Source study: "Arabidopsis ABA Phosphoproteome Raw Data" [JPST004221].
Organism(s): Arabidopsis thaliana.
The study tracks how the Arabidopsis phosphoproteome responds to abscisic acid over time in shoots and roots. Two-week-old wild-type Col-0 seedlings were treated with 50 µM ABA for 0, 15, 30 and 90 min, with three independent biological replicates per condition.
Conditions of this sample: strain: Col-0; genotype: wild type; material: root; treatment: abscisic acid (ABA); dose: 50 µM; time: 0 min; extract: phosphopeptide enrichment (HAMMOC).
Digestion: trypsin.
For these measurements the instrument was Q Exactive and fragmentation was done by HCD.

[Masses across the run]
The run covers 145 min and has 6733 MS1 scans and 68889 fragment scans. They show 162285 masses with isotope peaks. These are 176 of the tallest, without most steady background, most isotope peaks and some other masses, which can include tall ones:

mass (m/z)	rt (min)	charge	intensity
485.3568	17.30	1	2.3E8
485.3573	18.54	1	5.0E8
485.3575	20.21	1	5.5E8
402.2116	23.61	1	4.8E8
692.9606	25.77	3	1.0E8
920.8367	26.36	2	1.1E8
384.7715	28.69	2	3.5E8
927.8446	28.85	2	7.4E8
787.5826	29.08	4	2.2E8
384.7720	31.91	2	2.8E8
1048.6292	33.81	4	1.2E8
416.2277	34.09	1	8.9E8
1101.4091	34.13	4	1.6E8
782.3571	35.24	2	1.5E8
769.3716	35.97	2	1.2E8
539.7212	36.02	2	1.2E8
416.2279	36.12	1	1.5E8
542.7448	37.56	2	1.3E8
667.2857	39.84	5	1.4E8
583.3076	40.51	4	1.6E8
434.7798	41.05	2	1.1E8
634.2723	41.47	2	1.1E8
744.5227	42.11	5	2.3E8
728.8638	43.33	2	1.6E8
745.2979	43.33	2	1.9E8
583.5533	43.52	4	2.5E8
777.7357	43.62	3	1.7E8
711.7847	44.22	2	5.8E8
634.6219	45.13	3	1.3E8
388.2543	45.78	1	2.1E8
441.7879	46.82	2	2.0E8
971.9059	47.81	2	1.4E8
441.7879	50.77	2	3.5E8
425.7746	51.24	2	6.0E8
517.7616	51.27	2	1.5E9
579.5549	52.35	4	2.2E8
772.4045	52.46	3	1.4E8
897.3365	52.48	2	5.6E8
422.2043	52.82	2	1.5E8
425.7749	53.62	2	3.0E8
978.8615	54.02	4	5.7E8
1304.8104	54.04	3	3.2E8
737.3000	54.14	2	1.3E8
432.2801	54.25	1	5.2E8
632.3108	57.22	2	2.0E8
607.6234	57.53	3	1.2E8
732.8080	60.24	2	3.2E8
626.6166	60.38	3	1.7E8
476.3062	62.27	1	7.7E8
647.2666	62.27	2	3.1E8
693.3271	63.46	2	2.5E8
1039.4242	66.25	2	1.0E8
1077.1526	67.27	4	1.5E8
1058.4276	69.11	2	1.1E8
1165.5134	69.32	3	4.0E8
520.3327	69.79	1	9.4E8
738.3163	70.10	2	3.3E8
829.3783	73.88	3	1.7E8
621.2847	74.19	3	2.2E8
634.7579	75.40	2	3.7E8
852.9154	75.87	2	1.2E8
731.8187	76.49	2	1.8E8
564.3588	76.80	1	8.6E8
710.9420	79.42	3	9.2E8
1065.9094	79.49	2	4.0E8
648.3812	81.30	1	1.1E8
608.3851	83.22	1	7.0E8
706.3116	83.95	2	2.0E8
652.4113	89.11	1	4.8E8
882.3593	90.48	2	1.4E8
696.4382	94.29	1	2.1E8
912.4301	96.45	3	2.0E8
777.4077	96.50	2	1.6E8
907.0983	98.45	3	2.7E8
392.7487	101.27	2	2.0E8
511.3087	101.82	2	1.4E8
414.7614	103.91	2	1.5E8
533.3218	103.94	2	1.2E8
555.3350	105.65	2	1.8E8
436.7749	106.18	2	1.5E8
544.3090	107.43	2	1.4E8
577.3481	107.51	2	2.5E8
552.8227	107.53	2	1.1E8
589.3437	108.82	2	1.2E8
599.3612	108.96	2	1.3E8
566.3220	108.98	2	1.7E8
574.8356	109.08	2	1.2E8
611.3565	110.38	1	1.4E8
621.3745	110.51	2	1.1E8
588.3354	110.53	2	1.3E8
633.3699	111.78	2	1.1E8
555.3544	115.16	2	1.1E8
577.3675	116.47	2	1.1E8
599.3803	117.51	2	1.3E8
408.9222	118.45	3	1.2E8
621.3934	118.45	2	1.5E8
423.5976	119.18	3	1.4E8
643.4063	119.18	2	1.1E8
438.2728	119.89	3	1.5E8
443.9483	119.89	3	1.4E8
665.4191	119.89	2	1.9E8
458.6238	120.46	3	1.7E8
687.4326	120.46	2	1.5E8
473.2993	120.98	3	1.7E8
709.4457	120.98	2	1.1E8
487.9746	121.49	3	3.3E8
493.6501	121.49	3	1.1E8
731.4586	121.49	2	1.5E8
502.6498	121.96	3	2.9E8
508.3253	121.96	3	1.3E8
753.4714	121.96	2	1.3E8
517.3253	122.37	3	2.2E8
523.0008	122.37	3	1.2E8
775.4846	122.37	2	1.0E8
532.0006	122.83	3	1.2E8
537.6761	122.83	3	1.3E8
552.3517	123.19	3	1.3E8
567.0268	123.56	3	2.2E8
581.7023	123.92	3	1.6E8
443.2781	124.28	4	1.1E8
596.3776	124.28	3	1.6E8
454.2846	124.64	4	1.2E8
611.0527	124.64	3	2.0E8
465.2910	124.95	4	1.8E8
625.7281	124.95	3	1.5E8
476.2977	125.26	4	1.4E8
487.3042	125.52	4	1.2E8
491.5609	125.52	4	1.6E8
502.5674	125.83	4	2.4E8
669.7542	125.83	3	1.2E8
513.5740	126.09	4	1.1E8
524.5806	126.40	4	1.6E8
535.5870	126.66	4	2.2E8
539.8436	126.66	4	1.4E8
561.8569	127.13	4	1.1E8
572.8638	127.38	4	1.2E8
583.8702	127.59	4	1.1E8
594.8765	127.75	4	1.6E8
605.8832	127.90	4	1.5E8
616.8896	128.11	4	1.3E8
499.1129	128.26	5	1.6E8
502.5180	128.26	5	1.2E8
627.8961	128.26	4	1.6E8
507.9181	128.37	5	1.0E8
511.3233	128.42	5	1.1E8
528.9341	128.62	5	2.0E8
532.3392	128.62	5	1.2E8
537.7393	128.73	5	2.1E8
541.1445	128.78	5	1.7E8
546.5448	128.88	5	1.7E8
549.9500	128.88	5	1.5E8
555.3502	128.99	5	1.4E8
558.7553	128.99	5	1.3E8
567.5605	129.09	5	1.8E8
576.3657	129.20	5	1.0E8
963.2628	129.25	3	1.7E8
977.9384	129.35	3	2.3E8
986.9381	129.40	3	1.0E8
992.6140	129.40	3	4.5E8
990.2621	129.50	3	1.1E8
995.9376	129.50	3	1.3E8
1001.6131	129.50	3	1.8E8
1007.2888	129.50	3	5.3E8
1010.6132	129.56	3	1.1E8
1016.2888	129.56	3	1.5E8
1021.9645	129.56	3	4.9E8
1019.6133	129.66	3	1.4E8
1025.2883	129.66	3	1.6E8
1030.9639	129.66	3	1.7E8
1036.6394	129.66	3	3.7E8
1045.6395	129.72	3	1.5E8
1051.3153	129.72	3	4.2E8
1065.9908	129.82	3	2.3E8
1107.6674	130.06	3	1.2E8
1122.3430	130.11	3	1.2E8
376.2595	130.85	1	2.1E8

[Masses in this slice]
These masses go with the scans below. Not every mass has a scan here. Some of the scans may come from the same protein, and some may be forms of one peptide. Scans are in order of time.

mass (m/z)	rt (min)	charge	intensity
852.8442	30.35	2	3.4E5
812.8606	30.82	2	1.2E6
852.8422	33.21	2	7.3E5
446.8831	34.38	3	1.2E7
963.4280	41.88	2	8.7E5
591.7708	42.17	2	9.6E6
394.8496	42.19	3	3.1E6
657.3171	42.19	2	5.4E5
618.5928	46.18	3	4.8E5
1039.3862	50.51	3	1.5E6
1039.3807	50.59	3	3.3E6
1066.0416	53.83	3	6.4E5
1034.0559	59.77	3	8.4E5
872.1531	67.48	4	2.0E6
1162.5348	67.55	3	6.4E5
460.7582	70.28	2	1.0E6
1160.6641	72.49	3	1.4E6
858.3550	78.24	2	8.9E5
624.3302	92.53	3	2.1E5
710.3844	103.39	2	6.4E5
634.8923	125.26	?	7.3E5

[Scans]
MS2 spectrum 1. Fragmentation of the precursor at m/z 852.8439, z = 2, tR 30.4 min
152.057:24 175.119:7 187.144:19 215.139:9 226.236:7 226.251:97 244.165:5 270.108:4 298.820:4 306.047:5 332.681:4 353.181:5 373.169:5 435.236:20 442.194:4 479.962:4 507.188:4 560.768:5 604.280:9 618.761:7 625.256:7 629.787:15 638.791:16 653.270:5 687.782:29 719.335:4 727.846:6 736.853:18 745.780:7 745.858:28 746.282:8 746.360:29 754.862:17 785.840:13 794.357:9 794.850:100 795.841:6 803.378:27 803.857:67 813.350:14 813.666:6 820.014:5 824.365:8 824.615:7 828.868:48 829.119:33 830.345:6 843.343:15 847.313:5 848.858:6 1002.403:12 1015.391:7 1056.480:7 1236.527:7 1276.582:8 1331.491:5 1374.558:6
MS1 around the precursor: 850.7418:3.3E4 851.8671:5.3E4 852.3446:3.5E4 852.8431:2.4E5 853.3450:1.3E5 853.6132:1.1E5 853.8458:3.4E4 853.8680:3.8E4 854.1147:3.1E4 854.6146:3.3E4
Peak identities: {"precursor-98^2": 803.857, "y3": 435.236, "a2": 187.144, "y9": 1002.403, "b2": 215.139, "y6": 746.282, "y1": 175.119, "y11": 1236.527, "y11^2": 618.761, "y13^2": 745.780, "y12-98^2": 653.270}
Best candidate: TLSS[+79.9663]PHGQAGSS[+79.9663]PYR [0.85]; else TLSS[+79.9663]PHGQAGS[+79.9663]SPYR [0.15]
The doubt is over which residue is modified.

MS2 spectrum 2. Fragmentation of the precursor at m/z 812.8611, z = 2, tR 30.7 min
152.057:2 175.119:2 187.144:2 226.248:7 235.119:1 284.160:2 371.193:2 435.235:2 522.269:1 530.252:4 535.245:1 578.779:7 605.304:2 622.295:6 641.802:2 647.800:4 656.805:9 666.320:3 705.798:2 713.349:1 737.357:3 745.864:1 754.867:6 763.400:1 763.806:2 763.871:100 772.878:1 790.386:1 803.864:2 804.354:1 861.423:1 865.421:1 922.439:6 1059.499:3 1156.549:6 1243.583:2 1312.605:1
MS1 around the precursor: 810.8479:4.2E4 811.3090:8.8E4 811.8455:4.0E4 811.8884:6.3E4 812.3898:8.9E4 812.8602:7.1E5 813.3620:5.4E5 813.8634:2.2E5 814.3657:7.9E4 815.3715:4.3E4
Compared with scan 1, this peptide measures about 79.97 Da lighter. Recurring here: that scan's y1 and y3. Moved by the same mass, divided by the ion's charge: scan 1's y6 to 666.320, y9 to 922.439, y11 to 1156.549, y11^2 to 578.779, y13^2 to 705.798.
Peak identities: {"precursor-98^2": 763.871, "y13-98^2": 656.805, "y11^2": 578.779, "y12^2": 622.295, "y11": 1156.549, "y9": 922.439, "y10^2": 530.252, "y7": 737.357, "y10": 1059.499, "y6": 666.320, "y12": 1243.583, "a2": 187.144, "b3-98": 284.160, "y1": 175.119, "y3": 435.235, "y13^2": 705.798, "b4-98": 371.193, "b6-98": 605.304, "y8": 865.421, "b8-98": 790.386, "y14-98^2": 713.349, "y4": 522.269, "precursor-17^2": 804.354, "y13-98": 1312.605, "internal PH": 235.119, "b9-98": 861.423}
Best candidate: TLS[+79.9663]SPHGQAGSSPYR [0.98]

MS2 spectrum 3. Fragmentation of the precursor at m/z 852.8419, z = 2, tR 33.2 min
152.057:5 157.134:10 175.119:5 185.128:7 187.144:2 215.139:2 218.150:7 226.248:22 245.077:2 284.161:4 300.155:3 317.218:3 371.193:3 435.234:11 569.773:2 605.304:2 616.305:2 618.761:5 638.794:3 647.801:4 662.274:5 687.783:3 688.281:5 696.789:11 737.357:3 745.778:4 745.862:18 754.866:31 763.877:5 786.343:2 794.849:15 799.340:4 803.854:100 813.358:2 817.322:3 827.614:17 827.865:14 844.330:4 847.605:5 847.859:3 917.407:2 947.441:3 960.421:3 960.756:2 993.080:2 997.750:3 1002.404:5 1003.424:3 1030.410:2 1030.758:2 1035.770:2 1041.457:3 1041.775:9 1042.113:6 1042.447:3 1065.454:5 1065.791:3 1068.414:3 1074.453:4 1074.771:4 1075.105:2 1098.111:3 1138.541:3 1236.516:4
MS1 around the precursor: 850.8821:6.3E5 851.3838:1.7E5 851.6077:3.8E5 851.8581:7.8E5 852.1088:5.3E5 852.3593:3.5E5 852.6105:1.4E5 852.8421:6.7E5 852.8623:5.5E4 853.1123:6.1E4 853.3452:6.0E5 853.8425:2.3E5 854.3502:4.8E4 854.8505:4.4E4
Same precursor as scan 1, but 3 min later. A modification may sit on another residue here, which would move the fragments between the two sites. Recurring here: scan 1's b2, y1, y3, y9, y11, y11^2 and y13^2.
Peak identities: {"precursor-98^2": 803.854, "y13-98^2": 696.789, "y3": 435.234, "y12^2": 662.274, "y9": 1002.404, "y11^2": 618.761, "y1": 175.119, "precursor-17^2": 844.330, "b3-98": 284.161, "y13^2": 745.778, "y11": 1236.516, "y7": 817.322, "b4-98": 371.193, "y11-98": 1138.541, "a2": 187.144, "y11-98^2": 569.773, "b6-98": 605.304, "b2": 215.139}
Best candidate: TLS[+79.9663]SPHGQAGSS[+79.9663]PYR [0.55]; else TLSS[+79.9663]PHGQAGSS[+79.9663]PYR [0.20]; else TLS[+79.9663]SPHGQAGS[+79.9663]SPYR [0.15]; else TLSS[+79.9663]PHGQAGS[+79.9663]SPYR [0.05]
The doubt is over which residue is modified.

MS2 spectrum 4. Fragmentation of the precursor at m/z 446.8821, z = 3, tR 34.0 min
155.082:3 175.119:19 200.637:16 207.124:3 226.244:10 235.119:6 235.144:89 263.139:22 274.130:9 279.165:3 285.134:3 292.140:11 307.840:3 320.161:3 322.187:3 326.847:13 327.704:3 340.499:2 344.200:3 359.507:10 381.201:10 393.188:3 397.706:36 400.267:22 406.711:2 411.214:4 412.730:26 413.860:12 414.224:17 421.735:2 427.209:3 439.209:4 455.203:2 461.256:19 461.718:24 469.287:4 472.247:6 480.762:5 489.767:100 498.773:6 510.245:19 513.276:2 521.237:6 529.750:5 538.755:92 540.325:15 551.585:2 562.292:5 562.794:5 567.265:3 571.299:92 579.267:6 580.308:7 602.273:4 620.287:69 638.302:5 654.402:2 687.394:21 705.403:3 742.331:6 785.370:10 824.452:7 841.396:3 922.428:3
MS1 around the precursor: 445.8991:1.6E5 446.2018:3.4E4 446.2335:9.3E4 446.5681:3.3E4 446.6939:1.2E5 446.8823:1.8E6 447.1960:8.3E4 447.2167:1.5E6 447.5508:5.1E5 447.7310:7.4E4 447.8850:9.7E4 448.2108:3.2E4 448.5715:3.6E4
Peak identities: {"y9-98^2": 489.767, "y9^2": 538.755, "y10-98^2": 571.299, "a2": 235.144, "y10^2": 620.287, "y7-98^2": 412.730, "y7^2": 461.718, "y3": 400.267, "b2": 263.139, "y6-98": 687.394, "y8^2": 510.245, "y1": 175.119, "y8-98^2": 461.256, "precursor-98^3": 414.224, "y3^2": 200.637, "y5-98": 540.325, "y10^3": 413.860, "internal GPH": 292.140, "y9^3": 359.507, "y6": 785.370, "y7-98": 824.452, "internal PH": 235.119, "y5": 638.302, "y9-18^2": 529.750, "internal GPHF": 439.209, "y4-98": 469.287, "b8-98": 841.396, "internal GP": 155.082, "internal HF": 285.134, "y4": 567.265, "y7": 922.428, "internal PH-28": 207.124, "b3": 320.161, "y6-98^2": 344.200, "y6^2": 393.188, "internal YGPH": 455.203, "y8^3": 340.499}
Best candidate: VYGPHFAS[+79.9663]PKR [0.99]

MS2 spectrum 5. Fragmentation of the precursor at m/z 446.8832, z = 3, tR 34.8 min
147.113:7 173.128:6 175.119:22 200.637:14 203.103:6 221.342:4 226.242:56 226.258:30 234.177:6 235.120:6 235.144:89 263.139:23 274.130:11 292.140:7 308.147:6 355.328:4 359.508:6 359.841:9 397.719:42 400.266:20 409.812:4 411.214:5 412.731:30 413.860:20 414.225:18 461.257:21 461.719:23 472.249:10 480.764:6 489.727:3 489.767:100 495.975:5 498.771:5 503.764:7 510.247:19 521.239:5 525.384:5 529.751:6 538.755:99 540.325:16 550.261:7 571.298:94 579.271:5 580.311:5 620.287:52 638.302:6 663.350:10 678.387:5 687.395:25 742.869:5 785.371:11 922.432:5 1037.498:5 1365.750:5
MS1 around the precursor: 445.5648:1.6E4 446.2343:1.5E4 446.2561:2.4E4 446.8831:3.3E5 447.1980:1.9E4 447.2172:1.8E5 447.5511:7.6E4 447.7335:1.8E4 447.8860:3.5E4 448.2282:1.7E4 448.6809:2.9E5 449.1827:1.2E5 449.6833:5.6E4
Same precursor as scan 4. The peaks in common include that scan's y6, y7, y7^2, y8^2, y9^2, y9^3, y10^2 and y10^3.
Peak identities: {"y9-98^2": 489.767, "y9^2": 538.755, "y10-98^2": 571.298, "a2": 235.144, "y10^2": 620.287, "y7-98^2": 412.731, "y6-98": 687.395, "y7^2": 461.719, "b2": 263.139, "y1": 175.119, "y8-98^2": 461.257, "y3": 400.266, "y10^3": 413.860, "y8^2": 510.247, "precursor-98^3": 414.225, "y5-98": 540.325, "y3^2": 200.637, "y6": 785.371, "internal GPH": 292.140, "y9-18^2": 529.751, "y9^3": 359.508, "y5": 638.302, "internal PH": 235.120, "y7": 922.432}
Best candidate: VYGPHFAS[+79.9663]PKR [0.99]

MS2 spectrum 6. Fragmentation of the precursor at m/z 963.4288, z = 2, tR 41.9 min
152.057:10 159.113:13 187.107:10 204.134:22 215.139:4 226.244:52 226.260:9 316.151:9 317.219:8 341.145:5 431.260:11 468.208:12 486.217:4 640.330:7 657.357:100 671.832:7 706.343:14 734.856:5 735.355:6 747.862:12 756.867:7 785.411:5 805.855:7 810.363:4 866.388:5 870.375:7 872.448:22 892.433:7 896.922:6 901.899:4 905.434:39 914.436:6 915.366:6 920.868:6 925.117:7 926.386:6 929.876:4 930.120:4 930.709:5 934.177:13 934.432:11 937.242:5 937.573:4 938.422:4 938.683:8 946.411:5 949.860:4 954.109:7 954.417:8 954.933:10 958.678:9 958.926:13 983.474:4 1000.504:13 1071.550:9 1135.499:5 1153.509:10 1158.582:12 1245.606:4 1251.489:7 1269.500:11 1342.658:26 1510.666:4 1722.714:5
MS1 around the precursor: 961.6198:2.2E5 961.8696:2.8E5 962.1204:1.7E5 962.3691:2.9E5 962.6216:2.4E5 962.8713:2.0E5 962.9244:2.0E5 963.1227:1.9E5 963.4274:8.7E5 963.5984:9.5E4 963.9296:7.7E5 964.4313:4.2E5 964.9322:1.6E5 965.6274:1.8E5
Peak identities: {"y6": 657.357, "y13": 1342.658, "y8": 872.448, "y2": 204.134, "y14-98^2": 706.343, "a2": 159.113, "y9": 1000.504, "y11": 1158.582, "b12": 1269.500, "y4": 431.260, "b2": 187.107, "y10": 1071.550, "b3": 316.151, "precursor-18^2": 954.417, "y3": 317.219, "b12-18": 1251.489, "y6-17": 640.330, "y16^2": 870.375, "y15^2": 805.855, "y15-98^2": 756.867, "y13^2": 671.832, "precursor-98^2": 914.436, "y7": 785.411, "b16": 1722.714, "internal PEN": 341.145, "b5-98": 486.217, "y12": 1245.606, "y9-17": 983.474}
Best candidate: SVETS[+79.9663]PSSAQSQPENLGK [0.98]

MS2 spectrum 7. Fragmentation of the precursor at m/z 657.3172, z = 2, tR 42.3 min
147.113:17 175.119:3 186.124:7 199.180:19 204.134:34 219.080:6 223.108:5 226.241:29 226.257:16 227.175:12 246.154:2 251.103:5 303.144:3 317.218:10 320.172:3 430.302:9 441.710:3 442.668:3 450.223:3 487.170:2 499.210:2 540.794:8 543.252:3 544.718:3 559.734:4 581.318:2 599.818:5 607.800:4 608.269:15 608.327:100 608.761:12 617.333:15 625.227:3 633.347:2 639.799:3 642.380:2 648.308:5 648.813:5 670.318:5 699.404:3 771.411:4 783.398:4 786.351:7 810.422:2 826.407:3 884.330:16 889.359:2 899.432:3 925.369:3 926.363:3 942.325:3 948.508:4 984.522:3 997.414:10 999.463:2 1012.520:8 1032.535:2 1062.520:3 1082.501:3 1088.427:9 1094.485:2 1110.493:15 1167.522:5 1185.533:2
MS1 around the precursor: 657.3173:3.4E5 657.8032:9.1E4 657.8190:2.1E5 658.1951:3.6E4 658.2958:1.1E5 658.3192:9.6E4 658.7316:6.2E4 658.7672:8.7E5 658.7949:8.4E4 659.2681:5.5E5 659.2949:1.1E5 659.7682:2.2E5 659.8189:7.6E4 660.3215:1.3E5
Peak identities: {"precursor-98^2": 608.327, "y2": 204.134, "internal LL-28": 199.180, "y1": 147.113, "b7": 884.330, "b9": 1110.493, "internal LL": 227.175, "b8": 997.414, "y3": 317.218, "y4": 430.302, "b9-98": 1012.520, "y2-18": 186.124, "b7-98": 786.351, "b10": 1167.522, "precursor-18^2 13C": 648.813, "precursor-18^2": 648.308, "a9": 1082.501, "b8-98^2": 450.223, "b7^2": 442.668, "b2": 320.172, "y7": 699.404, "b2-17": 303.144, "b8-98": 899.432, "b3": 487.170, "y6": 642.380, "b8^2": 499.210}
Best candidate: YRS[+79.9663]QGPDLLGK [0.99]

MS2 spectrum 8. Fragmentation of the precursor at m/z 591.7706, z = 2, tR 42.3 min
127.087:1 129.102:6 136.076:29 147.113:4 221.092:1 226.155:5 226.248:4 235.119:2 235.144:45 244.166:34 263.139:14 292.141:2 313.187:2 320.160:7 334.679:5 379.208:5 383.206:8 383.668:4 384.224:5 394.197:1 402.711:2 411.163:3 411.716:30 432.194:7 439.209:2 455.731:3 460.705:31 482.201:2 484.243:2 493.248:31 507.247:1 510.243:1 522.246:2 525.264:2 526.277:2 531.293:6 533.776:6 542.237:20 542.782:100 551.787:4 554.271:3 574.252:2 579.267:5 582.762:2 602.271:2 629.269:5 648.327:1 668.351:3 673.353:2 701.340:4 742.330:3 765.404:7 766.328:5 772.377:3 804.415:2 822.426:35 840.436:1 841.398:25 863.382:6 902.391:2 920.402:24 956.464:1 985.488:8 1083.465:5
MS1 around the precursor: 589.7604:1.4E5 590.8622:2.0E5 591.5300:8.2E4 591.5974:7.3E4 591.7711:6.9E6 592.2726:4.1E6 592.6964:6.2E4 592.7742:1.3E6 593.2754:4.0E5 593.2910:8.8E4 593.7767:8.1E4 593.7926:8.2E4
Compared with scan 4, this peptide measures about 156.10 Da lighter. Recurring here: that scan's b2 and b3. Moved by the same mass: that scan's y3 to 244.166 (y2 here), y4 to 411.163 (y3 here), y5 to 482.201 (y4 here), y6 to 629.269 (y5 here), y7 to 766.328 (y6 here).
Peak identities: {"precursor-98^2": 542.782, "a2": 235.144, "y8-98": 822.426, "y2": 244.166, "y8^2": 460.705, "y9-98^2": 493.248, "y8-98^2": 411.716, "Y immonium": 136.076, "b8-98": 841.398, "y8": 920.402, "y9^2": 542.237, "b2": 263.139, "y9-98": 985.488, "y7-98^2": 383.206, "y7^2": 432.194, "y7-98": 765.404, "b3": 320.160, "y7": 863.382, "y5-98": 531.293, "y1-18": 129.102, "y5": 629.269, "y6-98^2": 334.679, "y9": 1083.465, "y4-98": 384.224, "y6": 766.328, "y2-18": 226.155, "y6^2": 383.668, "y1": 147.113, "b6": 701.340, "y6-98": 668.351, "b5": 554.271, "b7": 772.377, "y3": 411.163, "y3-98": 313.187, "precursor-18^2": 582.762, "internal GPH": 292.141, "y8-18": 902.391, "y4": 482.201, "a5": 526.277, "internal PH": 235.119, "internal GPHF": 439.209, "internal YG": 221.092}
Best candidate: VYGPHFAS[+79.9663]PK [0.99]

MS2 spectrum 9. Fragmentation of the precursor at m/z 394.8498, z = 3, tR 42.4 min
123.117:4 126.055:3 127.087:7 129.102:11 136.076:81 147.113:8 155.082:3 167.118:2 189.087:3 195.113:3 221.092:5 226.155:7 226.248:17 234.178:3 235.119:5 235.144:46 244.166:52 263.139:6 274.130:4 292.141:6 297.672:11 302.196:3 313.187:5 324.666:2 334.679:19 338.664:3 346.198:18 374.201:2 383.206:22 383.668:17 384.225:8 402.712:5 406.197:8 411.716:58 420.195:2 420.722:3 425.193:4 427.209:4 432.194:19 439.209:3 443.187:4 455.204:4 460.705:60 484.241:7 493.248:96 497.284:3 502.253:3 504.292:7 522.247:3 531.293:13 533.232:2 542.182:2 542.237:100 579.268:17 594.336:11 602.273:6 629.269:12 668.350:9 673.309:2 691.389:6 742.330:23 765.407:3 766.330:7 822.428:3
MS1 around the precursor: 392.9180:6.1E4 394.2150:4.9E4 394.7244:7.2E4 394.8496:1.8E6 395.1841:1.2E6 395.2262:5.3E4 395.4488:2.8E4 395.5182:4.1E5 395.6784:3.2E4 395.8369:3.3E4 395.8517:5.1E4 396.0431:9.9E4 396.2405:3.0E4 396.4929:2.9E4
The same neutral mass as scan 8, in a different charge state and at about the same time. The peaks in common include that scan's y1, y2, y5, y6, y6^2, y7^2, y8^2 and y9^2.
Peak identities: {"y9^2": 542.237, "y9-98^2": 493.248, "Y immonium": 136.076, "y8^2": 460.705, "y8-98^2": 411.716, "y2": 244.166, "a2": 235.144, "y7-98^2": 383.206, "y7^2": 432.194, "y6-98^2": 334.679, "y6^2": 383.668, "y5-98": 531.293, "y5": 629.269, "y1-18": 129.102, "y6-98": 668.350, "y4-98": 384.225, "y1": 147.113, "internal GP-28": 127.087, "y2-18": 226.155, "y6": 766.330, "b2": 263.139, "internal GPH": 292.141, "internal YG": 221.092, "y3-98": 313.187, "internal PH": 235.119, "internal YGPH": 455.204, "y8-98": 822.428, "y7-98": 765.407, "internal GPHF": 439.209, "internal GP": 155.082, "y9-18^2": 533.232}
Best candidate: VYGPHFAS[+79.9663]PK [0.99]

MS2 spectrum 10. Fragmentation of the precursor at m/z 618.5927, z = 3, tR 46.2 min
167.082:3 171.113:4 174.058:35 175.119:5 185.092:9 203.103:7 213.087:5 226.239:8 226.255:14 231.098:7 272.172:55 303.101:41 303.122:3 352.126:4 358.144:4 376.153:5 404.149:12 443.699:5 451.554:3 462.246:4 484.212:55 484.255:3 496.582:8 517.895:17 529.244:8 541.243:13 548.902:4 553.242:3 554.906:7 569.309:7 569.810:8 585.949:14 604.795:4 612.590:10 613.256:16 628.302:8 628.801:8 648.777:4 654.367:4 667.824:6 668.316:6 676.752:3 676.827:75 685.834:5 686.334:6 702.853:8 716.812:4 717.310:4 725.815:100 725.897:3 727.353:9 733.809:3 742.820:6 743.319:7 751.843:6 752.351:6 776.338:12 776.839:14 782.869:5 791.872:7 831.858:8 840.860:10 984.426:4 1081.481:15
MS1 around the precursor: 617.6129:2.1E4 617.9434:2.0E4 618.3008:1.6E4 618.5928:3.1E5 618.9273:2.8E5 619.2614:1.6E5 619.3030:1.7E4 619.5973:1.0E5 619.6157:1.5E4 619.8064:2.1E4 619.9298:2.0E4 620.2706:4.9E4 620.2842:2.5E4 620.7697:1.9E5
Peak identities: {"y13^2": 725.815, "y13-98^2": 676.827, "y2": 272.172, "y13^3": 484.212, "b2": 303.101, "b1": 174.058, "y14^3": 517.895, "y10^2": 613.256, "y14^2 13C": 776.839, "y14^2": 776.338, "b3": 404.149, "precursor-18^3": 612.590, "y15^2": 840.860, "y14-98^2": 727.353, "y12-98^2 13C": 628.801, "y12-98^2": 628.302, "y15-18^2": 831.858, "y15-98^2": 791.872, "internal ET-28": 203.103, "b14-98^2 13C": 743.319, "internal ET": 231.098, "b14-98^2": 742.820, "y1": 175.119, "a3": 376.153, "internal ET-18": 213.087, "y7^2": 443.699, "y11^2": 648.777, "y13-18^2 13C": 717.310, "y13-18^2": 716.812}
Best candidate: [+42.0106]-METPGASHDSFRGS[+79.9663]PR [0.90]; else [+42.0106]-METPGASHDS[+79.9663]FRGSPR [0.05]
The doubt is over which residue is modified.

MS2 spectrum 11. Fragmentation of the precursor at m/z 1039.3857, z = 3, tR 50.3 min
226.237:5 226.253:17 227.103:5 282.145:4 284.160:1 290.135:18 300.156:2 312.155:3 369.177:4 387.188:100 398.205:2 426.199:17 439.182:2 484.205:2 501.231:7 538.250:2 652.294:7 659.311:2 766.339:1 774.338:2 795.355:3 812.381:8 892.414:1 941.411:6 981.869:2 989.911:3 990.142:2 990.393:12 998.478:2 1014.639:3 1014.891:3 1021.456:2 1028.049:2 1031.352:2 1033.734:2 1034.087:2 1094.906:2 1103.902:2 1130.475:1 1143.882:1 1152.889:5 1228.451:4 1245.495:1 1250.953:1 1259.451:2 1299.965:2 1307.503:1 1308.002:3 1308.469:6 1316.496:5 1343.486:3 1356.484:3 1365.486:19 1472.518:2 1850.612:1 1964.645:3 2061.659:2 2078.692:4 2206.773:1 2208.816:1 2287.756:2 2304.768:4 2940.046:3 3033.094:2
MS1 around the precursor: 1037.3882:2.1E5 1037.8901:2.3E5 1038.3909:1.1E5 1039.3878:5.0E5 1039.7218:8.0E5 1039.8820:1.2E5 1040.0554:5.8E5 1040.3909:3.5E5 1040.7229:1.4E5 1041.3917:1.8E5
Peak identities: {"y4": 387.188, "b25^2": 1365.486, "y3": 290.135, "internal PDVN": 426.199, "y8": 812.381, "y5": 501.231, "internal PEPDVN": 652.294, "b24^2": 1308.469, "b25-98^2": 1316.496, "internal PE": 227.103, "b21^2": 1152.889, "internal PPS": 282.145, "b21": 2304.768, "y4-18": 369.177, "b12": 1228.451, "b19": 2078.692, "b13": 1343.486, "b25-18^2": 1356.484, "internal PDV": 312.155, "y8-17": 795.355, "b18": 1964.645, "internal PEPD": 439.182, "b21-98^2": 1103.902, "y5-17": 484.205, "b21-17": 2287.756, "y10-17": 1021.456, "b8": 774.338, "internal PEPDV": 538.250, "b7": 659.311, "b14": 1472.518, "b19-17": 2061.659, "b13-98": 1245.495, "b12-98": 1130.475, "b21-18^2": 1143.882}
Best candidate: GGATTDRDS[+79.9663]TGEDEM[+15.9949]DDDNPEPDVNPPSS [0.65]; else GGATTDRDST[+79.9663]GEDEM[+15.9949]DDDNPEPDVNPPSS [0.20]
The doubt is over which residue is modified.

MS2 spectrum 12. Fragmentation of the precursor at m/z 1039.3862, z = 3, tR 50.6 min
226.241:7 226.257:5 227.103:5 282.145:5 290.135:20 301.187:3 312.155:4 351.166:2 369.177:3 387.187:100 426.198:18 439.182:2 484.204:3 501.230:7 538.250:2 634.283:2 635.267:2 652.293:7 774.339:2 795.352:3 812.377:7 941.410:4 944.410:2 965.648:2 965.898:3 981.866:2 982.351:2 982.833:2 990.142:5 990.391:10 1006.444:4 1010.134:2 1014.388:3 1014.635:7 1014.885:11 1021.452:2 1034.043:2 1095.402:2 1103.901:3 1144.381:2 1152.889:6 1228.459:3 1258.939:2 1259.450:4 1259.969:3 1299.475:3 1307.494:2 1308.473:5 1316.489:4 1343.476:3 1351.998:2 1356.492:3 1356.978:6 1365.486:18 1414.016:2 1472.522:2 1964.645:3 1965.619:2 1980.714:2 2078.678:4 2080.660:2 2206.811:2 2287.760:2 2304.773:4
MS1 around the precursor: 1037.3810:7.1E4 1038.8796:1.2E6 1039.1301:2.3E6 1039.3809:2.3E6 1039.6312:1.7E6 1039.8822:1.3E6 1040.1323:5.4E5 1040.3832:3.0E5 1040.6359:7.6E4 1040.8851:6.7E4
Peak identities: {"y4": 387.187, "y3": 290.135, "internal PDVN": 426.198, "b25^2": 1365.486, "y8": 812.377, "internal PEPDVN": 652.293, "y5": 501.230, "b21^2": 1152.889, "b25-17^2": 1356.978, "b24^2": 1308.473, "internal PE": 227.103, "internal PPS": 282.145, "b25-98^2": 1316.489, "b21": 2304.773, "b19": 2078.678, "internal PDV": 312.155, "y9": 941.410, "b23^2 13C": 1259.450, "b12": 1228.459, "y4-18": 369.177, "b13": 1343.476, "b21-98^2": 1103.901, "b24-18^2": 1299.475, "y8-17": 795.352, "b18": 1964.645, "y5-17": 484.204, "b25-18^2": 1356.492, "b21-17": 2287.760, "b21-17^2": 1144.381, "b10-98": 944.410, "b19-98": 1980.714, "b8": 774.339, "b18^2": 982.833, "b14": 1472.522, "internal PEPDV": 538.250, "y10-17": 1021.452, "internal PEPD": 439.182, "b23^2": 1258.939, "b21-98": 2206.811, "b26^2": 1414.016}
Best candidate: GGATTDRDS[+79.9663]TGEDEM[+15.9949]DDDNPEPDVNPPSS [0.70]; else GGATTDRDST[+79.9663]GEDEM[+15.9949]DDDNPEPDVNPPSS [0.25]
The doubt is over which residue is modified.

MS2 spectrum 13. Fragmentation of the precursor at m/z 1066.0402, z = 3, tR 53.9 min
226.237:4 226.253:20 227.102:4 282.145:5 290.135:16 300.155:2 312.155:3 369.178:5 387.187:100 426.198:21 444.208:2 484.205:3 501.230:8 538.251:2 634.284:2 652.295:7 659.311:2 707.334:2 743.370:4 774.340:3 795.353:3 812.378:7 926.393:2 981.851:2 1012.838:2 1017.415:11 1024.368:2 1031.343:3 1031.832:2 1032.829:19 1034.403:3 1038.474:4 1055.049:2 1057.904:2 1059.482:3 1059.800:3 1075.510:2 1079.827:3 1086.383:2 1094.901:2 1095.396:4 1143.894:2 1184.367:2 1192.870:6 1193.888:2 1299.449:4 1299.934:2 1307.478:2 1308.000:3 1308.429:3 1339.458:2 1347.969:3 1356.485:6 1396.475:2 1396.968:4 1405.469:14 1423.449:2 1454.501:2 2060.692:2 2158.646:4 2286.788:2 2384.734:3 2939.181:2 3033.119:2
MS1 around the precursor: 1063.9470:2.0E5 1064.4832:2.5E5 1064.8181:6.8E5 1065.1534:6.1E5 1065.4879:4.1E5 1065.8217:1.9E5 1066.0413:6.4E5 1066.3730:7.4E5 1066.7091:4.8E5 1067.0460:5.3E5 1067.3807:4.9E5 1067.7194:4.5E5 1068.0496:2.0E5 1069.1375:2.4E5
Peak identities: {"y4": 387.187, "internal PDVN": 426.198, "y3": 290.135, "b25^2": 1405.469, "y5": 501.230, "y8": 812.378, "internal PEPDVN": 652.295, "b25-98^2": 1356.485, "b21^2": 1192.870, "y4-18": 369.178, "internal PPS": 282.145, "y10": 1038.474, "b25-17^2": 1396.968, "internal PE": 227.102, "b24-98^2": 1299.449, "b19": 2158.646, "internal PDV": 312.155, "b19^2": 1079.827, "b21": 2384.734, "b8": 774.340, "y8-17": 795.353, "y5-17": 484.205, "b21-98^2": 1143.894, "b21-17^2": 1184.367, "internal PEPDV": 538.251, "b14-98": 1454.501, "b13": 1423.449, "b10-98": 1024.368, "b7": 659.311, "b25-18^2": 1396.475}
Best candidate: GGATTDRDS[+79.9663]T[+79.9663]GEDEM[+15.9949]DDDNPEPDVNPPSS [0.90]

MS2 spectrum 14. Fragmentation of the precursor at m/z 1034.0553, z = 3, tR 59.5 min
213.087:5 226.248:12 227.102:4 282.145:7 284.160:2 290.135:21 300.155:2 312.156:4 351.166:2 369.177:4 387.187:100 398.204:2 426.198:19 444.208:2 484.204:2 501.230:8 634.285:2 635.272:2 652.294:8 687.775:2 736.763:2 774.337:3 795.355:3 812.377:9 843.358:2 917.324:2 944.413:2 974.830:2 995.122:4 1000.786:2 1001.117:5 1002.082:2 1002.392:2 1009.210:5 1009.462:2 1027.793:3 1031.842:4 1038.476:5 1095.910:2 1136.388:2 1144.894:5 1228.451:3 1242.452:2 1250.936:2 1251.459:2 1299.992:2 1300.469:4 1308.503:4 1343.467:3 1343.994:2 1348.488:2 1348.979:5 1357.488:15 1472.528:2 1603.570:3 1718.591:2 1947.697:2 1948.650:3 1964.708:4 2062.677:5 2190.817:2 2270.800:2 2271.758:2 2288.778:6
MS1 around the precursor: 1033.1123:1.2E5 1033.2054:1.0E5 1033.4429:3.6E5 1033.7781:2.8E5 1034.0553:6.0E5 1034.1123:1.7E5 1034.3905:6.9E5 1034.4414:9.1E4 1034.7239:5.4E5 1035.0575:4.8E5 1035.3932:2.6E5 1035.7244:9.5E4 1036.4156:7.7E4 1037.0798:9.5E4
Relative to scan 13, the neutral mass is about 95.95 Da lighter. Shared peaks include scan 13's b8, y3, y4, y5, y8 and y10. Moved by the same mass, divided by the ion's charge: scan 13's b19 to 2062.677, b19^2 to 1031.842, b21 to 2288.778, b21^2 to 1144.894, b25^2 to 1357.488.
Peak identities: {"y4": 387.187, "y3": 290.135, "internal PDVN": 426.198, "b25^2": 1357.488, "y8": 812.377, "y5": 501.230, "internal PEPDVN": 652.294, "internal PPS": 282.145, "b21": 2288.778, "b21^2": 1144.894, "b25-17^2": 1348.979, "internal PD": 213.087, "y10": 1038.476, "b19": 2062.677, "internal PE": 227.102, "b24^2": 1300.469, "b25-98^2": 1308.503, "y4-18": 369.177, "b19^2": 1031.842, "internal PDV": 312.156, "b19-98": 1964.708, "b13": 1343.467, "y8-17": 795.355, "b18": 1948.650, "b8": 774.337, "b15": 1603.570, "b12": 1228.451, "b23^2": 1250.936, "b25-18^2": 1348.488, "b14": 1472.528, "b18^2": 974.830, "y5-17": 484.204, "b17^2": 917.324, "b21-17^2": 1136.388, "b21-98^2": 1095.910, "b21-17": 2271.758, "b21-98": 2190.817, "b14^2": 736.763, "b9-98": 843.358, "b14-98^2": 687.775, "b16": 1718.591, "b21-18": 2270.800, "b10-98": 944.413}
Best candidate: GGATTDRDS[+79.9663]TGEDEMDDDNPEPDVNPPSS [0.70]; else GGATTDRDST[+79.9663]GEDEMDDDNPEPDVNPPSS [0.20]
The doubt is over which residue is modified.

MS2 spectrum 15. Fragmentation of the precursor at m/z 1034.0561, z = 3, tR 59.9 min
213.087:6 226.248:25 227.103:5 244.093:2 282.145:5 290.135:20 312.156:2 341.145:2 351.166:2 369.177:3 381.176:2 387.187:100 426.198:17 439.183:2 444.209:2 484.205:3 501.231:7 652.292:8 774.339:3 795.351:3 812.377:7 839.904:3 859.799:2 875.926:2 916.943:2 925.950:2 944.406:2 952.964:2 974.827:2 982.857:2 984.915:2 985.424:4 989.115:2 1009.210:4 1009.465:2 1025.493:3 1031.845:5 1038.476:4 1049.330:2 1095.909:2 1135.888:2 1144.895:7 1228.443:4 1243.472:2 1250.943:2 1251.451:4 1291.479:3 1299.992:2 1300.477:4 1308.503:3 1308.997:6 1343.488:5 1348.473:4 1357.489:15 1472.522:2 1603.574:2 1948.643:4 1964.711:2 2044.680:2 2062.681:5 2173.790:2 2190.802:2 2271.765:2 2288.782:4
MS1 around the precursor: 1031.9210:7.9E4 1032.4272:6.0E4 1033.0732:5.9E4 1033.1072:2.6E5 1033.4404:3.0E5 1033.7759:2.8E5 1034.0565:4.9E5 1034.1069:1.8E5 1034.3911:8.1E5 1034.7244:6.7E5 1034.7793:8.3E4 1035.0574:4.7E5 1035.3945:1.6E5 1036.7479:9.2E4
Relative to scan 13, the neutral mass is about 95.95 Da lighter. The peaks in common include scan 13's b8, y3, y4, y5, y8 and y10. Moved by the same mass, divided by the ion's charge: that scan's b19 to 2062.681, b19^2 to 1031.845, b21 to 2288.782, b21^2 to 1144.895, b25^2 to 1357.489.
Peak identities: {"y4": 387.187, "y3": 290.135, "internal PDVN": 426.198, "b25^2": 1357.489, "internal PEPDVN": 652.292, "y8": 812.377, "b21^2": 1144.895, "y5": 501.231, "b25-98^2 13C": 1308.997, "internal PD": 213.087, "internal PPS": 282.145, "b19": 2062.681, "internal PE": 227.103, "b19^2": 1031.845, "b13": 1343.488, "b24^2": 1300.477, "y10": 1038.476, "b21": 2288.782, "b12": 1228.443, "b18": 1948.643, "b23^2 13C": 1251.451, "b25-98^2": 1308.503, "b8": 774.339, "y8-17": 795.351, "y4-18": 369.177, "y5-17": 484.205, "b15": 1603.574, "b19-98": 1964.711, "internal PDV": 312.156, "b14": 1472.522, "internal PEPD": 439.183, "b21-18^2": 1135.888, "b16^2": 859.799, "b21-98": 2190.802, "b23^2": 1250.943, "b10-98": 944.406, "b18^2": 974.827, "b19-98^2": 982.857, "b21-17": 2271.765, "internal NPE": 341.145, "b21-98^2": 1095.909, "b19-18": 2044.680}
Best candidate: GGATTDRDS[+79.9663]TGEDEMDDDNPEPDVNPPSS [0.70]; else GGATTDRDST[+79.9663]GEDEMDDDNPEPDVNPPSS [0.25]
The doubt is over which residue is modified.

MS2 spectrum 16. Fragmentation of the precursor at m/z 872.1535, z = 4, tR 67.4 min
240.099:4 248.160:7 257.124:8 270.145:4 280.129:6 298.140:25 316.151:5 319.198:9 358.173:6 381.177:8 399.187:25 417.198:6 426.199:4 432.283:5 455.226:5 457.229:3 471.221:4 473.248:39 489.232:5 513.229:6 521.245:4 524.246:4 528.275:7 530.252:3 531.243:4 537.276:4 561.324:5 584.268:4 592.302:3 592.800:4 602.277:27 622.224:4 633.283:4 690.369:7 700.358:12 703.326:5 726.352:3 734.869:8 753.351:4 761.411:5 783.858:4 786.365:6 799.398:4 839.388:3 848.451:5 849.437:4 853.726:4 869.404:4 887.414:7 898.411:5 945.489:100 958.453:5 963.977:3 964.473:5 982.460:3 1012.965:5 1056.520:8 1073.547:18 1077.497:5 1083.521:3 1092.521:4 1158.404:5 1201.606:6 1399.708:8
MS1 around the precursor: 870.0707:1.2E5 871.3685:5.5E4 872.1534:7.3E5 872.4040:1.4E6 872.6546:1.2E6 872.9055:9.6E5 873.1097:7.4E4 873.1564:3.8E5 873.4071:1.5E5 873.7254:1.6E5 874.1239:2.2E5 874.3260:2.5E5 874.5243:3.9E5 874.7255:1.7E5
Peak identities: {"y9": 945.489, "y9^2": 473.248, "b6": 602.277, "b3-18": 298.140, "b4-18": 399.187, "y10": 1073.547, "y13^2": 700.358, "y3": 319.198, "y14-98^2": 734.869, "y13": 1399.708, "y10-17": 1056.520, "internal QQ": 257.124, "b9-18": 887.414, "y2": 248.160, "y6": 690.369, "y10-18^2": 528.275, "b4": 417.198, "internal TQQ": 358.173, "b8-18": 786.365, "b5-18": 513.229, "y11": 1201.606, "b3": 316.151, "b7": 703.326, "internal PTQQ": 455.226, "y18^2": 1012.965, "y4": 432.283, "y16^2": 898.411, "y18-98^2 13C": 964.473, "b10-18": 958.453, "y5": 561.324, "b11": 1077.497, "y7": 761.411, "y14^2": 783.858, "b6-18": 584.268, "y10^2": 537.276, "b5": 531.243, "y11-17^2": 592.800, "y11-18^2": 592.302, "y18-98^2": 963.977}
Best candidate: [+42.0106]-ATTTNATTTATQQQTQTQS[+79.9663]PTQQPSAEELATK [0.99]

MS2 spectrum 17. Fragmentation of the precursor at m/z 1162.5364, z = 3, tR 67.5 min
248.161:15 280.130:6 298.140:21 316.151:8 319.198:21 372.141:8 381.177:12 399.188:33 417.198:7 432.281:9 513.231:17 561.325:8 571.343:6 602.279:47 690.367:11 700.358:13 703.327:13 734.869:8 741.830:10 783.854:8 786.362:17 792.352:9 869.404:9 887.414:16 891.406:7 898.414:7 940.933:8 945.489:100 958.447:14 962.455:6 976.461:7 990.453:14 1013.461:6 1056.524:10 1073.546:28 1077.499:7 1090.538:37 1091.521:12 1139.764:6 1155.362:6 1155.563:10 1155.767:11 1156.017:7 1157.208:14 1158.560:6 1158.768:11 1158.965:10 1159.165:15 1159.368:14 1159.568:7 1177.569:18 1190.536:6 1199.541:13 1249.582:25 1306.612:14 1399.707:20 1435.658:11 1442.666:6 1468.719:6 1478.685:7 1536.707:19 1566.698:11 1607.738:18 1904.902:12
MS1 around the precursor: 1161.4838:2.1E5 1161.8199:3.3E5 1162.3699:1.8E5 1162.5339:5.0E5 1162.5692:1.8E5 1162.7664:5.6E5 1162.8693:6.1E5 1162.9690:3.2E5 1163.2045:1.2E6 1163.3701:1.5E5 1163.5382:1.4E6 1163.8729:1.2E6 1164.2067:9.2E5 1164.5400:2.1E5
Same neutral mass as scan 16, in a different charge state and at about the same time. The peaks in common include that scan's y5, y6, y9, y10, y13, y13^2, y14^2 and y16^2.
Peak identities: {"y9": 945.489, "b6": 602.279, "b4-18": 399.188, "y10": 1073.546, "b3-18": 298.140, "y3": 319.198, "y13": 1399.707, "b5-18": 513.231, "b8-18": 786.362, "b9-18": 887.414, "y2": 248.161, "b10-18": 958.447, "b7": 703.327, "y13^2": 700.358, "y6": 690.367, "y14": 1566.698, "y10-17": 1056.524, "y4": 432.281, "b3": 316.151, "y5": 561.325, "y14^2": 783.854, "y14-98^2": 734.869, "y16^2": 898.414, "b10": 976.461, "b4": 417.198, "b11": 1077.499, "y26^2": 1442.666, "y14-98": 1468.719}
Best candidate: [+42.0106]-ATTTNATTTATQQQTQTQS[+79.9663]PTQQPSAEELATK [0.99]

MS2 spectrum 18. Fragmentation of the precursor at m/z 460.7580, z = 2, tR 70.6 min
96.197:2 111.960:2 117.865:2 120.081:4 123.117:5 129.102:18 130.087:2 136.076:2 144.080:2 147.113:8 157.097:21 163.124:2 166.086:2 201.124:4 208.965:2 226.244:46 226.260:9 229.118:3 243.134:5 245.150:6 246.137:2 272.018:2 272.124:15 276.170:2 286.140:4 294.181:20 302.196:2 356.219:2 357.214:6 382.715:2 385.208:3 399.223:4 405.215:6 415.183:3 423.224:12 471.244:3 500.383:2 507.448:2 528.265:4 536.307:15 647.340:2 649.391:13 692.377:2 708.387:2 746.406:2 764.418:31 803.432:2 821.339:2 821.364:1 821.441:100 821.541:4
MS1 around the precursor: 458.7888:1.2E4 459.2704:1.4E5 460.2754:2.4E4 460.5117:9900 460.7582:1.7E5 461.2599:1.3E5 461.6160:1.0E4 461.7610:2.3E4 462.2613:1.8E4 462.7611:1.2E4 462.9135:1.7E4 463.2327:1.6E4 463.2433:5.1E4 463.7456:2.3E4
Peak identities: {"y7": 821.441, "y6": 764.418, "b2": 157.097, "y2": 294.181, "a2": 129.102, "y4": 536.307, "b3": 272.124, "y5": 649.391, "y3": 423.224, "y1": 147.113, "a4": 357.214, "y3-18": 405.215, "internal LE": 243.134, "F immonium": 120.081, "internal GDI": 286.140, "internal DI-28": 201.124, "internal GDIL": 399.223, "b4": 385.208, "internal DILE": 471.244, "internal DI": 229.118, "y2-18": 276.170, "y7-18": 803.432, "y1-17": 130.087, "y6-18": 746.406, "y6^2": 382.715, "internal ILE": 356.219}
Best candidate: VGDILEFK [0.99]

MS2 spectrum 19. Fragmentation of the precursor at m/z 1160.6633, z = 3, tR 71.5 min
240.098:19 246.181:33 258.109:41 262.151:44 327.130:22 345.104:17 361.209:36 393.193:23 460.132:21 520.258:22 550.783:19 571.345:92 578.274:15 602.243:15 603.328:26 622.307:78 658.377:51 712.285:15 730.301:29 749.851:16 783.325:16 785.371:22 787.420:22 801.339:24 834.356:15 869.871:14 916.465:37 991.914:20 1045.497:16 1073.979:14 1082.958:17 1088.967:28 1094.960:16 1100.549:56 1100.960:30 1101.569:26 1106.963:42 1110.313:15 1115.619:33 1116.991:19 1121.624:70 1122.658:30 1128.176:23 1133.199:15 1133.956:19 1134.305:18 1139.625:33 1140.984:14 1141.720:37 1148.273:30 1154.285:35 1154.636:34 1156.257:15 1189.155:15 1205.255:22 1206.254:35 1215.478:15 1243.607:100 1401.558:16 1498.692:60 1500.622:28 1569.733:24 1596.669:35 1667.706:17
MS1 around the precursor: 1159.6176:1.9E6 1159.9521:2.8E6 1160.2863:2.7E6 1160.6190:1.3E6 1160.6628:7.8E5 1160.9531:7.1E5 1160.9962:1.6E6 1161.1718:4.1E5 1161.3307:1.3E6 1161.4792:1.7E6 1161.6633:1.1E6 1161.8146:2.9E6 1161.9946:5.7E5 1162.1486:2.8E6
Peak identities: nothing assigned
Best candidate: unknown

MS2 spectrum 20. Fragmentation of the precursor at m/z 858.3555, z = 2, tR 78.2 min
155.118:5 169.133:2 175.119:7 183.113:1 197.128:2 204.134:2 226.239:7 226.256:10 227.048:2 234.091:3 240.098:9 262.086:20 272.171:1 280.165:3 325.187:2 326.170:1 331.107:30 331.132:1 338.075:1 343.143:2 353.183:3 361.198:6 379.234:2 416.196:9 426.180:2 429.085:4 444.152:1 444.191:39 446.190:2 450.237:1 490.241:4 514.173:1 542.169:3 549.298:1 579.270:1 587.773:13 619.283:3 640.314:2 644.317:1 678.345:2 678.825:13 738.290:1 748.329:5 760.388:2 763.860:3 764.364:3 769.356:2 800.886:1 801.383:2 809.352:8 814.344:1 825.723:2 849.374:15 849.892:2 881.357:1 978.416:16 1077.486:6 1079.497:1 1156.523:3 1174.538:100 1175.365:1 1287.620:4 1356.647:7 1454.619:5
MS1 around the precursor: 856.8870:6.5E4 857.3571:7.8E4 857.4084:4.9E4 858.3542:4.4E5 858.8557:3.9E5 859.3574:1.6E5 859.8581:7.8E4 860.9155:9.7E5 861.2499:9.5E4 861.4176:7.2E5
Peak identities: {"y9": 1174.538, "b4-98": 444.191, "b3-98": 331.107, "b2": 262.086, "y7": 978.416, "y6": 849.374, "y9^2": 587.773, "y11-98^2": 678.825, "y1": 175.119, "y11-98": 1356.647, "y8": 1077.486, "y2": 361.198, "y11": 1454.619, "y5": 748.329, "y10": 1287.620, "y3": 490.241, "b3": 429.085, "y9-18": 1156.523, "y4": 619.283, "a2": 234.091, "b4": 542.169, "internal PV-28": 169.133, "b6-98": 640.314, "b7-98": 769.356, "internal PV": 197.128, "a4": 514.173, "internal PVE": 326.170, "y10^2": 644.317, "b6": 738.290}
Best candidate: TC[+57.0215]S[+79.9663]LPVETEEEWR [0.99]

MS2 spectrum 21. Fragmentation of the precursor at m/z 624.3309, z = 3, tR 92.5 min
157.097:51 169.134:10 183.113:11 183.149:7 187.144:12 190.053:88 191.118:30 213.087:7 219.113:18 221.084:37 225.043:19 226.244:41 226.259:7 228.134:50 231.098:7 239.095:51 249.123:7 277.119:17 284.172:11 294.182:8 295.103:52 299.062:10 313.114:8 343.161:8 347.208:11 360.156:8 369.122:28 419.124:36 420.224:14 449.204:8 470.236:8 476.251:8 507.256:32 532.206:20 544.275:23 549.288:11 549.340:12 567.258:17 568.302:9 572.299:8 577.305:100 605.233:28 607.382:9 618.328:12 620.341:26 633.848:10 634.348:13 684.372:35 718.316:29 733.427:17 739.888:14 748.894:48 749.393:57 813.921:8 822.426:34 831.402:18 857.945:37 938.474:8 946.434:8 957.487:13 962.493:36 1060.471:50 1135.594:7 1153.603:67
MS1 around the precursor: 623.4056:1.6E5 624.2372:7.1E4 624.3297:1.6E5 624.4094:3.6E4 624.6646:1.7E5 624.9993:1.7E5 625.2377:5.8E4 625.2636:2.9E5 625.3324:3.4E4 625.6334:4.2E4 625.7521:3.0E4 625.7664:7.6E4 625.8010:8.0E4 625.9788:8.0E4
Peak identities: {"y10^2": 577.305, "y10": 1153.603, "y13^2 13C": 749.393, "b2": 157.097, "b3": 228.134, "y13^2": 748.894, "y15^2": 857.945, "y12^2": 684.372, "y14^2": 822.426, "y13-18^2": 739.888, "y11^2 13C": 634.348, "y8": 957.487, "precursor-18^3": 618.328, "y2": 284.172, "y11^2": 633.848, "y10-18^2": 568.302, "y15^3": 572.299, "y4": 470.236, "internal AFET": 449.204, "y14-17^2": 813.921, "y10-18": 1135.594}
Best candidate: GVAFETIPVDLMKGEHK [0.99]

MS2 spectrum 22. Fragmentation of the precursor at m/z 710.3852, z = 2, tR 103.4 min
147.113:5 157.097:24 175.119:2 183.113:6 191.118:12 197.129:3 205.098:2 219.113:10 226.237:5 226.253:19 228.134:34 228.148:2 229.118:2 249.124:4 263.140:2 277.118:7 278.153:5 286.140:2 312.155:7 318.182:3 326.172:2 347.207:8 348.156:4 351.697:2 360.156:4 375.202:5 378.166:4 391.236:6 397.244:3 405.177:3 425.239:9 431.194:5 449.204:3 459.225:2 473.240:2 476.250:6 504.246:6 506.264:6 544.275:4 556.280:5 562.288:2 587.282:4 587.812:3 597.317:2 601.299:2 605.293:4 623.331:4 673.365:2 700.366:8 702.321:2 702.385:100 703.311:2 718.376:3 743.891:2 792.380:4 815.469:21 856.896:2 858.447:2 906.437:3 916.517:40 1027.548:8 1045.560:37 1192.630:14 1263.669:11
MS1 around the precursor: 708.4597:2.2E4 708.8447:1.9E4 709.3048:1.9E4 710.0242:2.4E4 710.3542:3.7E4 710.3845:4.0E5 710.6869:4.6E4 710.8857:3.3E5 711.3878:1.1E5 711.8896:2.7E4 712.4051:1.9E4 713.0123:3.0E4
Relative to scan 21, the neutral mass is about 451.22 Da lighter. Recurring here: scan 21's b2 and b3. Shifted by that mass, divided by the ion's charge: scan 21's y8 to 506.264 (y4 here), y10 to 702.385 (y6 here), y10^2 to 351.697 (y6^2 here).
Peak identities: {"y6": 702.385, "y8": 916.517, "y9": 1045.560, "b3": 228.134, "b2": 157.097, "y7": 815.469, "y10": 1192.630, "internal AF-28": 191.118, "y11": 1263.669, "internal AF": 219.113, "internal IPVD": 425.239, "b7-18": 700.366, "y9-18": 1027.548, "a4": 347.207, "internal FE": 277.118, "internal PVD": 312.155, "y4": 506.264, "y3": 391.236, "a5": 476.250, "b5": 504.246, "internal PVDLM": 556.280, "b4": 375.202, "y1": 147.113, "y2": 278.153, "b6-18": 587.282, "internal DLM": 360.156, "internal AFE": 348.156, "b6": 605.293, "y11-18^2": 623.331, "internal FET": 378.166, "internal FE-28": 249.124, "internal AFET": 449.204, "b7": 718.376, "internal VAF": 318.182, "y10-18^2": 587.812, "internal PV": 197.129, "y6^2": 351.697, "internal VDLM": 459.225, "internal DL": 229.118}
Best candidate: GVAFETIPVDLMK [0.99]

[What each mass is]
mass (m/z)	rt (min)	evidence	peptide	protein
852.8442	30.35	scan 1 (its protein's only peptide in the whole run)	TLSS[+79.9663]PHGQAGSS[+79.9663]PYR (site uncertain)	PBL35 (rests on one peptide)
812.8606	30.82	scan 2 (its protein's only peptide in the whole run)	TLS[+79.9663]SPHGQAGSSPYR	PBL35 (rests on one peptide)
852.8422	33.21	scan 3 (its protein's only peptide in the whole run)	TLS[+79.9663]SPHGQAGSS[+79.9663]PYR (site uncertain)	PBL35 (rests on one peptide)
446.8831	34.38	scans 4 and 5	VYGPHFAS[+79.9663]PKR	GSTF9
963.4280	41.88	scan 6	SVETS[+79.9663]PSSAQSQPENLGK	AFP3
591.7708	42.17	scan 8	VYGPHFAS[+79.9663]PK	GSTF9
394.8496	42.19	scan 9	VYGPHFAS[+79.9663]PK	GSTF9
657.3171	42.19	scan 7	YRS[+79.9663]QGPDLLGK	GSTF9 (or a close relative)
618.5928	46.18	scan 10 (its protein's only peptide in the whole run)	[+42.0106]-METPGASHDSFRGS[+79.9663]PR (site uncertain)	RING/U-box superfamily protein (Q8L610) (rests on one peptide)
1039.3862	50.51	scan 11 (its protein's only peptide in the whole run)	GGATTDRDS[+79.9663]TGEDEM[+15.9949]DDDNPEPDVNPPSS (site uncertain)	HDA6 (rests on one peptide)
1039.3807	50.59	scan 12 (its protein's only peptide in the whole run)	GGATTDRDS[+79.9663]TGEDEM[+15.9949]DDDNPEPDVNPPSS (site uncertain)	HDA6 (rests on one peptide)
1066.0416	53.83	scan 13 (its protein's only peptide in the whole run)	GGATTDRDS[+79.9663]T[+79.9663]GEDEM[+15.9949]DDDNPEPDVNPPSS	HDA6 (rests on one peptide)
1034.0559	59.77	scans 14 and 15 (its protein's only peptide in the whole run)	GGATTDRDS[+79.9663]TGEDEMDDDNPEPDVNPPSS (site uncertain)	HDA6 (rests on one peptide)
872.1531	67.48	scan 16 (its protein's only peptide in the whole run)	[+42.0106]-ATTTNATTTATQQQTQTQS[+79.9663]PTQQPSAEELATK	F16P17.2 protein (Q9LQ19) (rests on one peptide)
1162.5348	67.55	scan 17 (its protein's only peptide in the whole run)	[+42.0106]-ATTTNATTTATQQQTQTQS[+79.9663]PTQQPSAEELATK	F16P17.2 protein (Q9LQ19) (rests on one peptide)
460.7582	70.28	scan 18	VGDILEFK	At2g44790
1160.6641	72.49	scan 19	unknown	-
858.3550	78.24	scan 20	TC[+57.0215]S[+79.9663]LPVETEEEWR	AFP3
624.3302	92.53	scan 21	GVAFETIPVDLMKGEHK	GSTF9
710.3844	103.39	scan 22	GVAFETIPVDLMK	GSTF9
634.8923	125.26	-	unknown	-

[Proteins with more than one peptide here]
- Scans 4, 5, 7, 8, 9, 21 and 22: 5 peptides of Glutathione S-transferase F9 (GSTF9, O80852). These scans cover residues 5-15, 24-40 and 77-87 of its 215 residues. 1 of the peptides could also come from a close relative.
- Scans 6 and 20: 2 peptides of Ninja-family protein AFP3 (AFP3, Q94F39). These scans cover residues 58-70 and 136-153 of its 231 residues.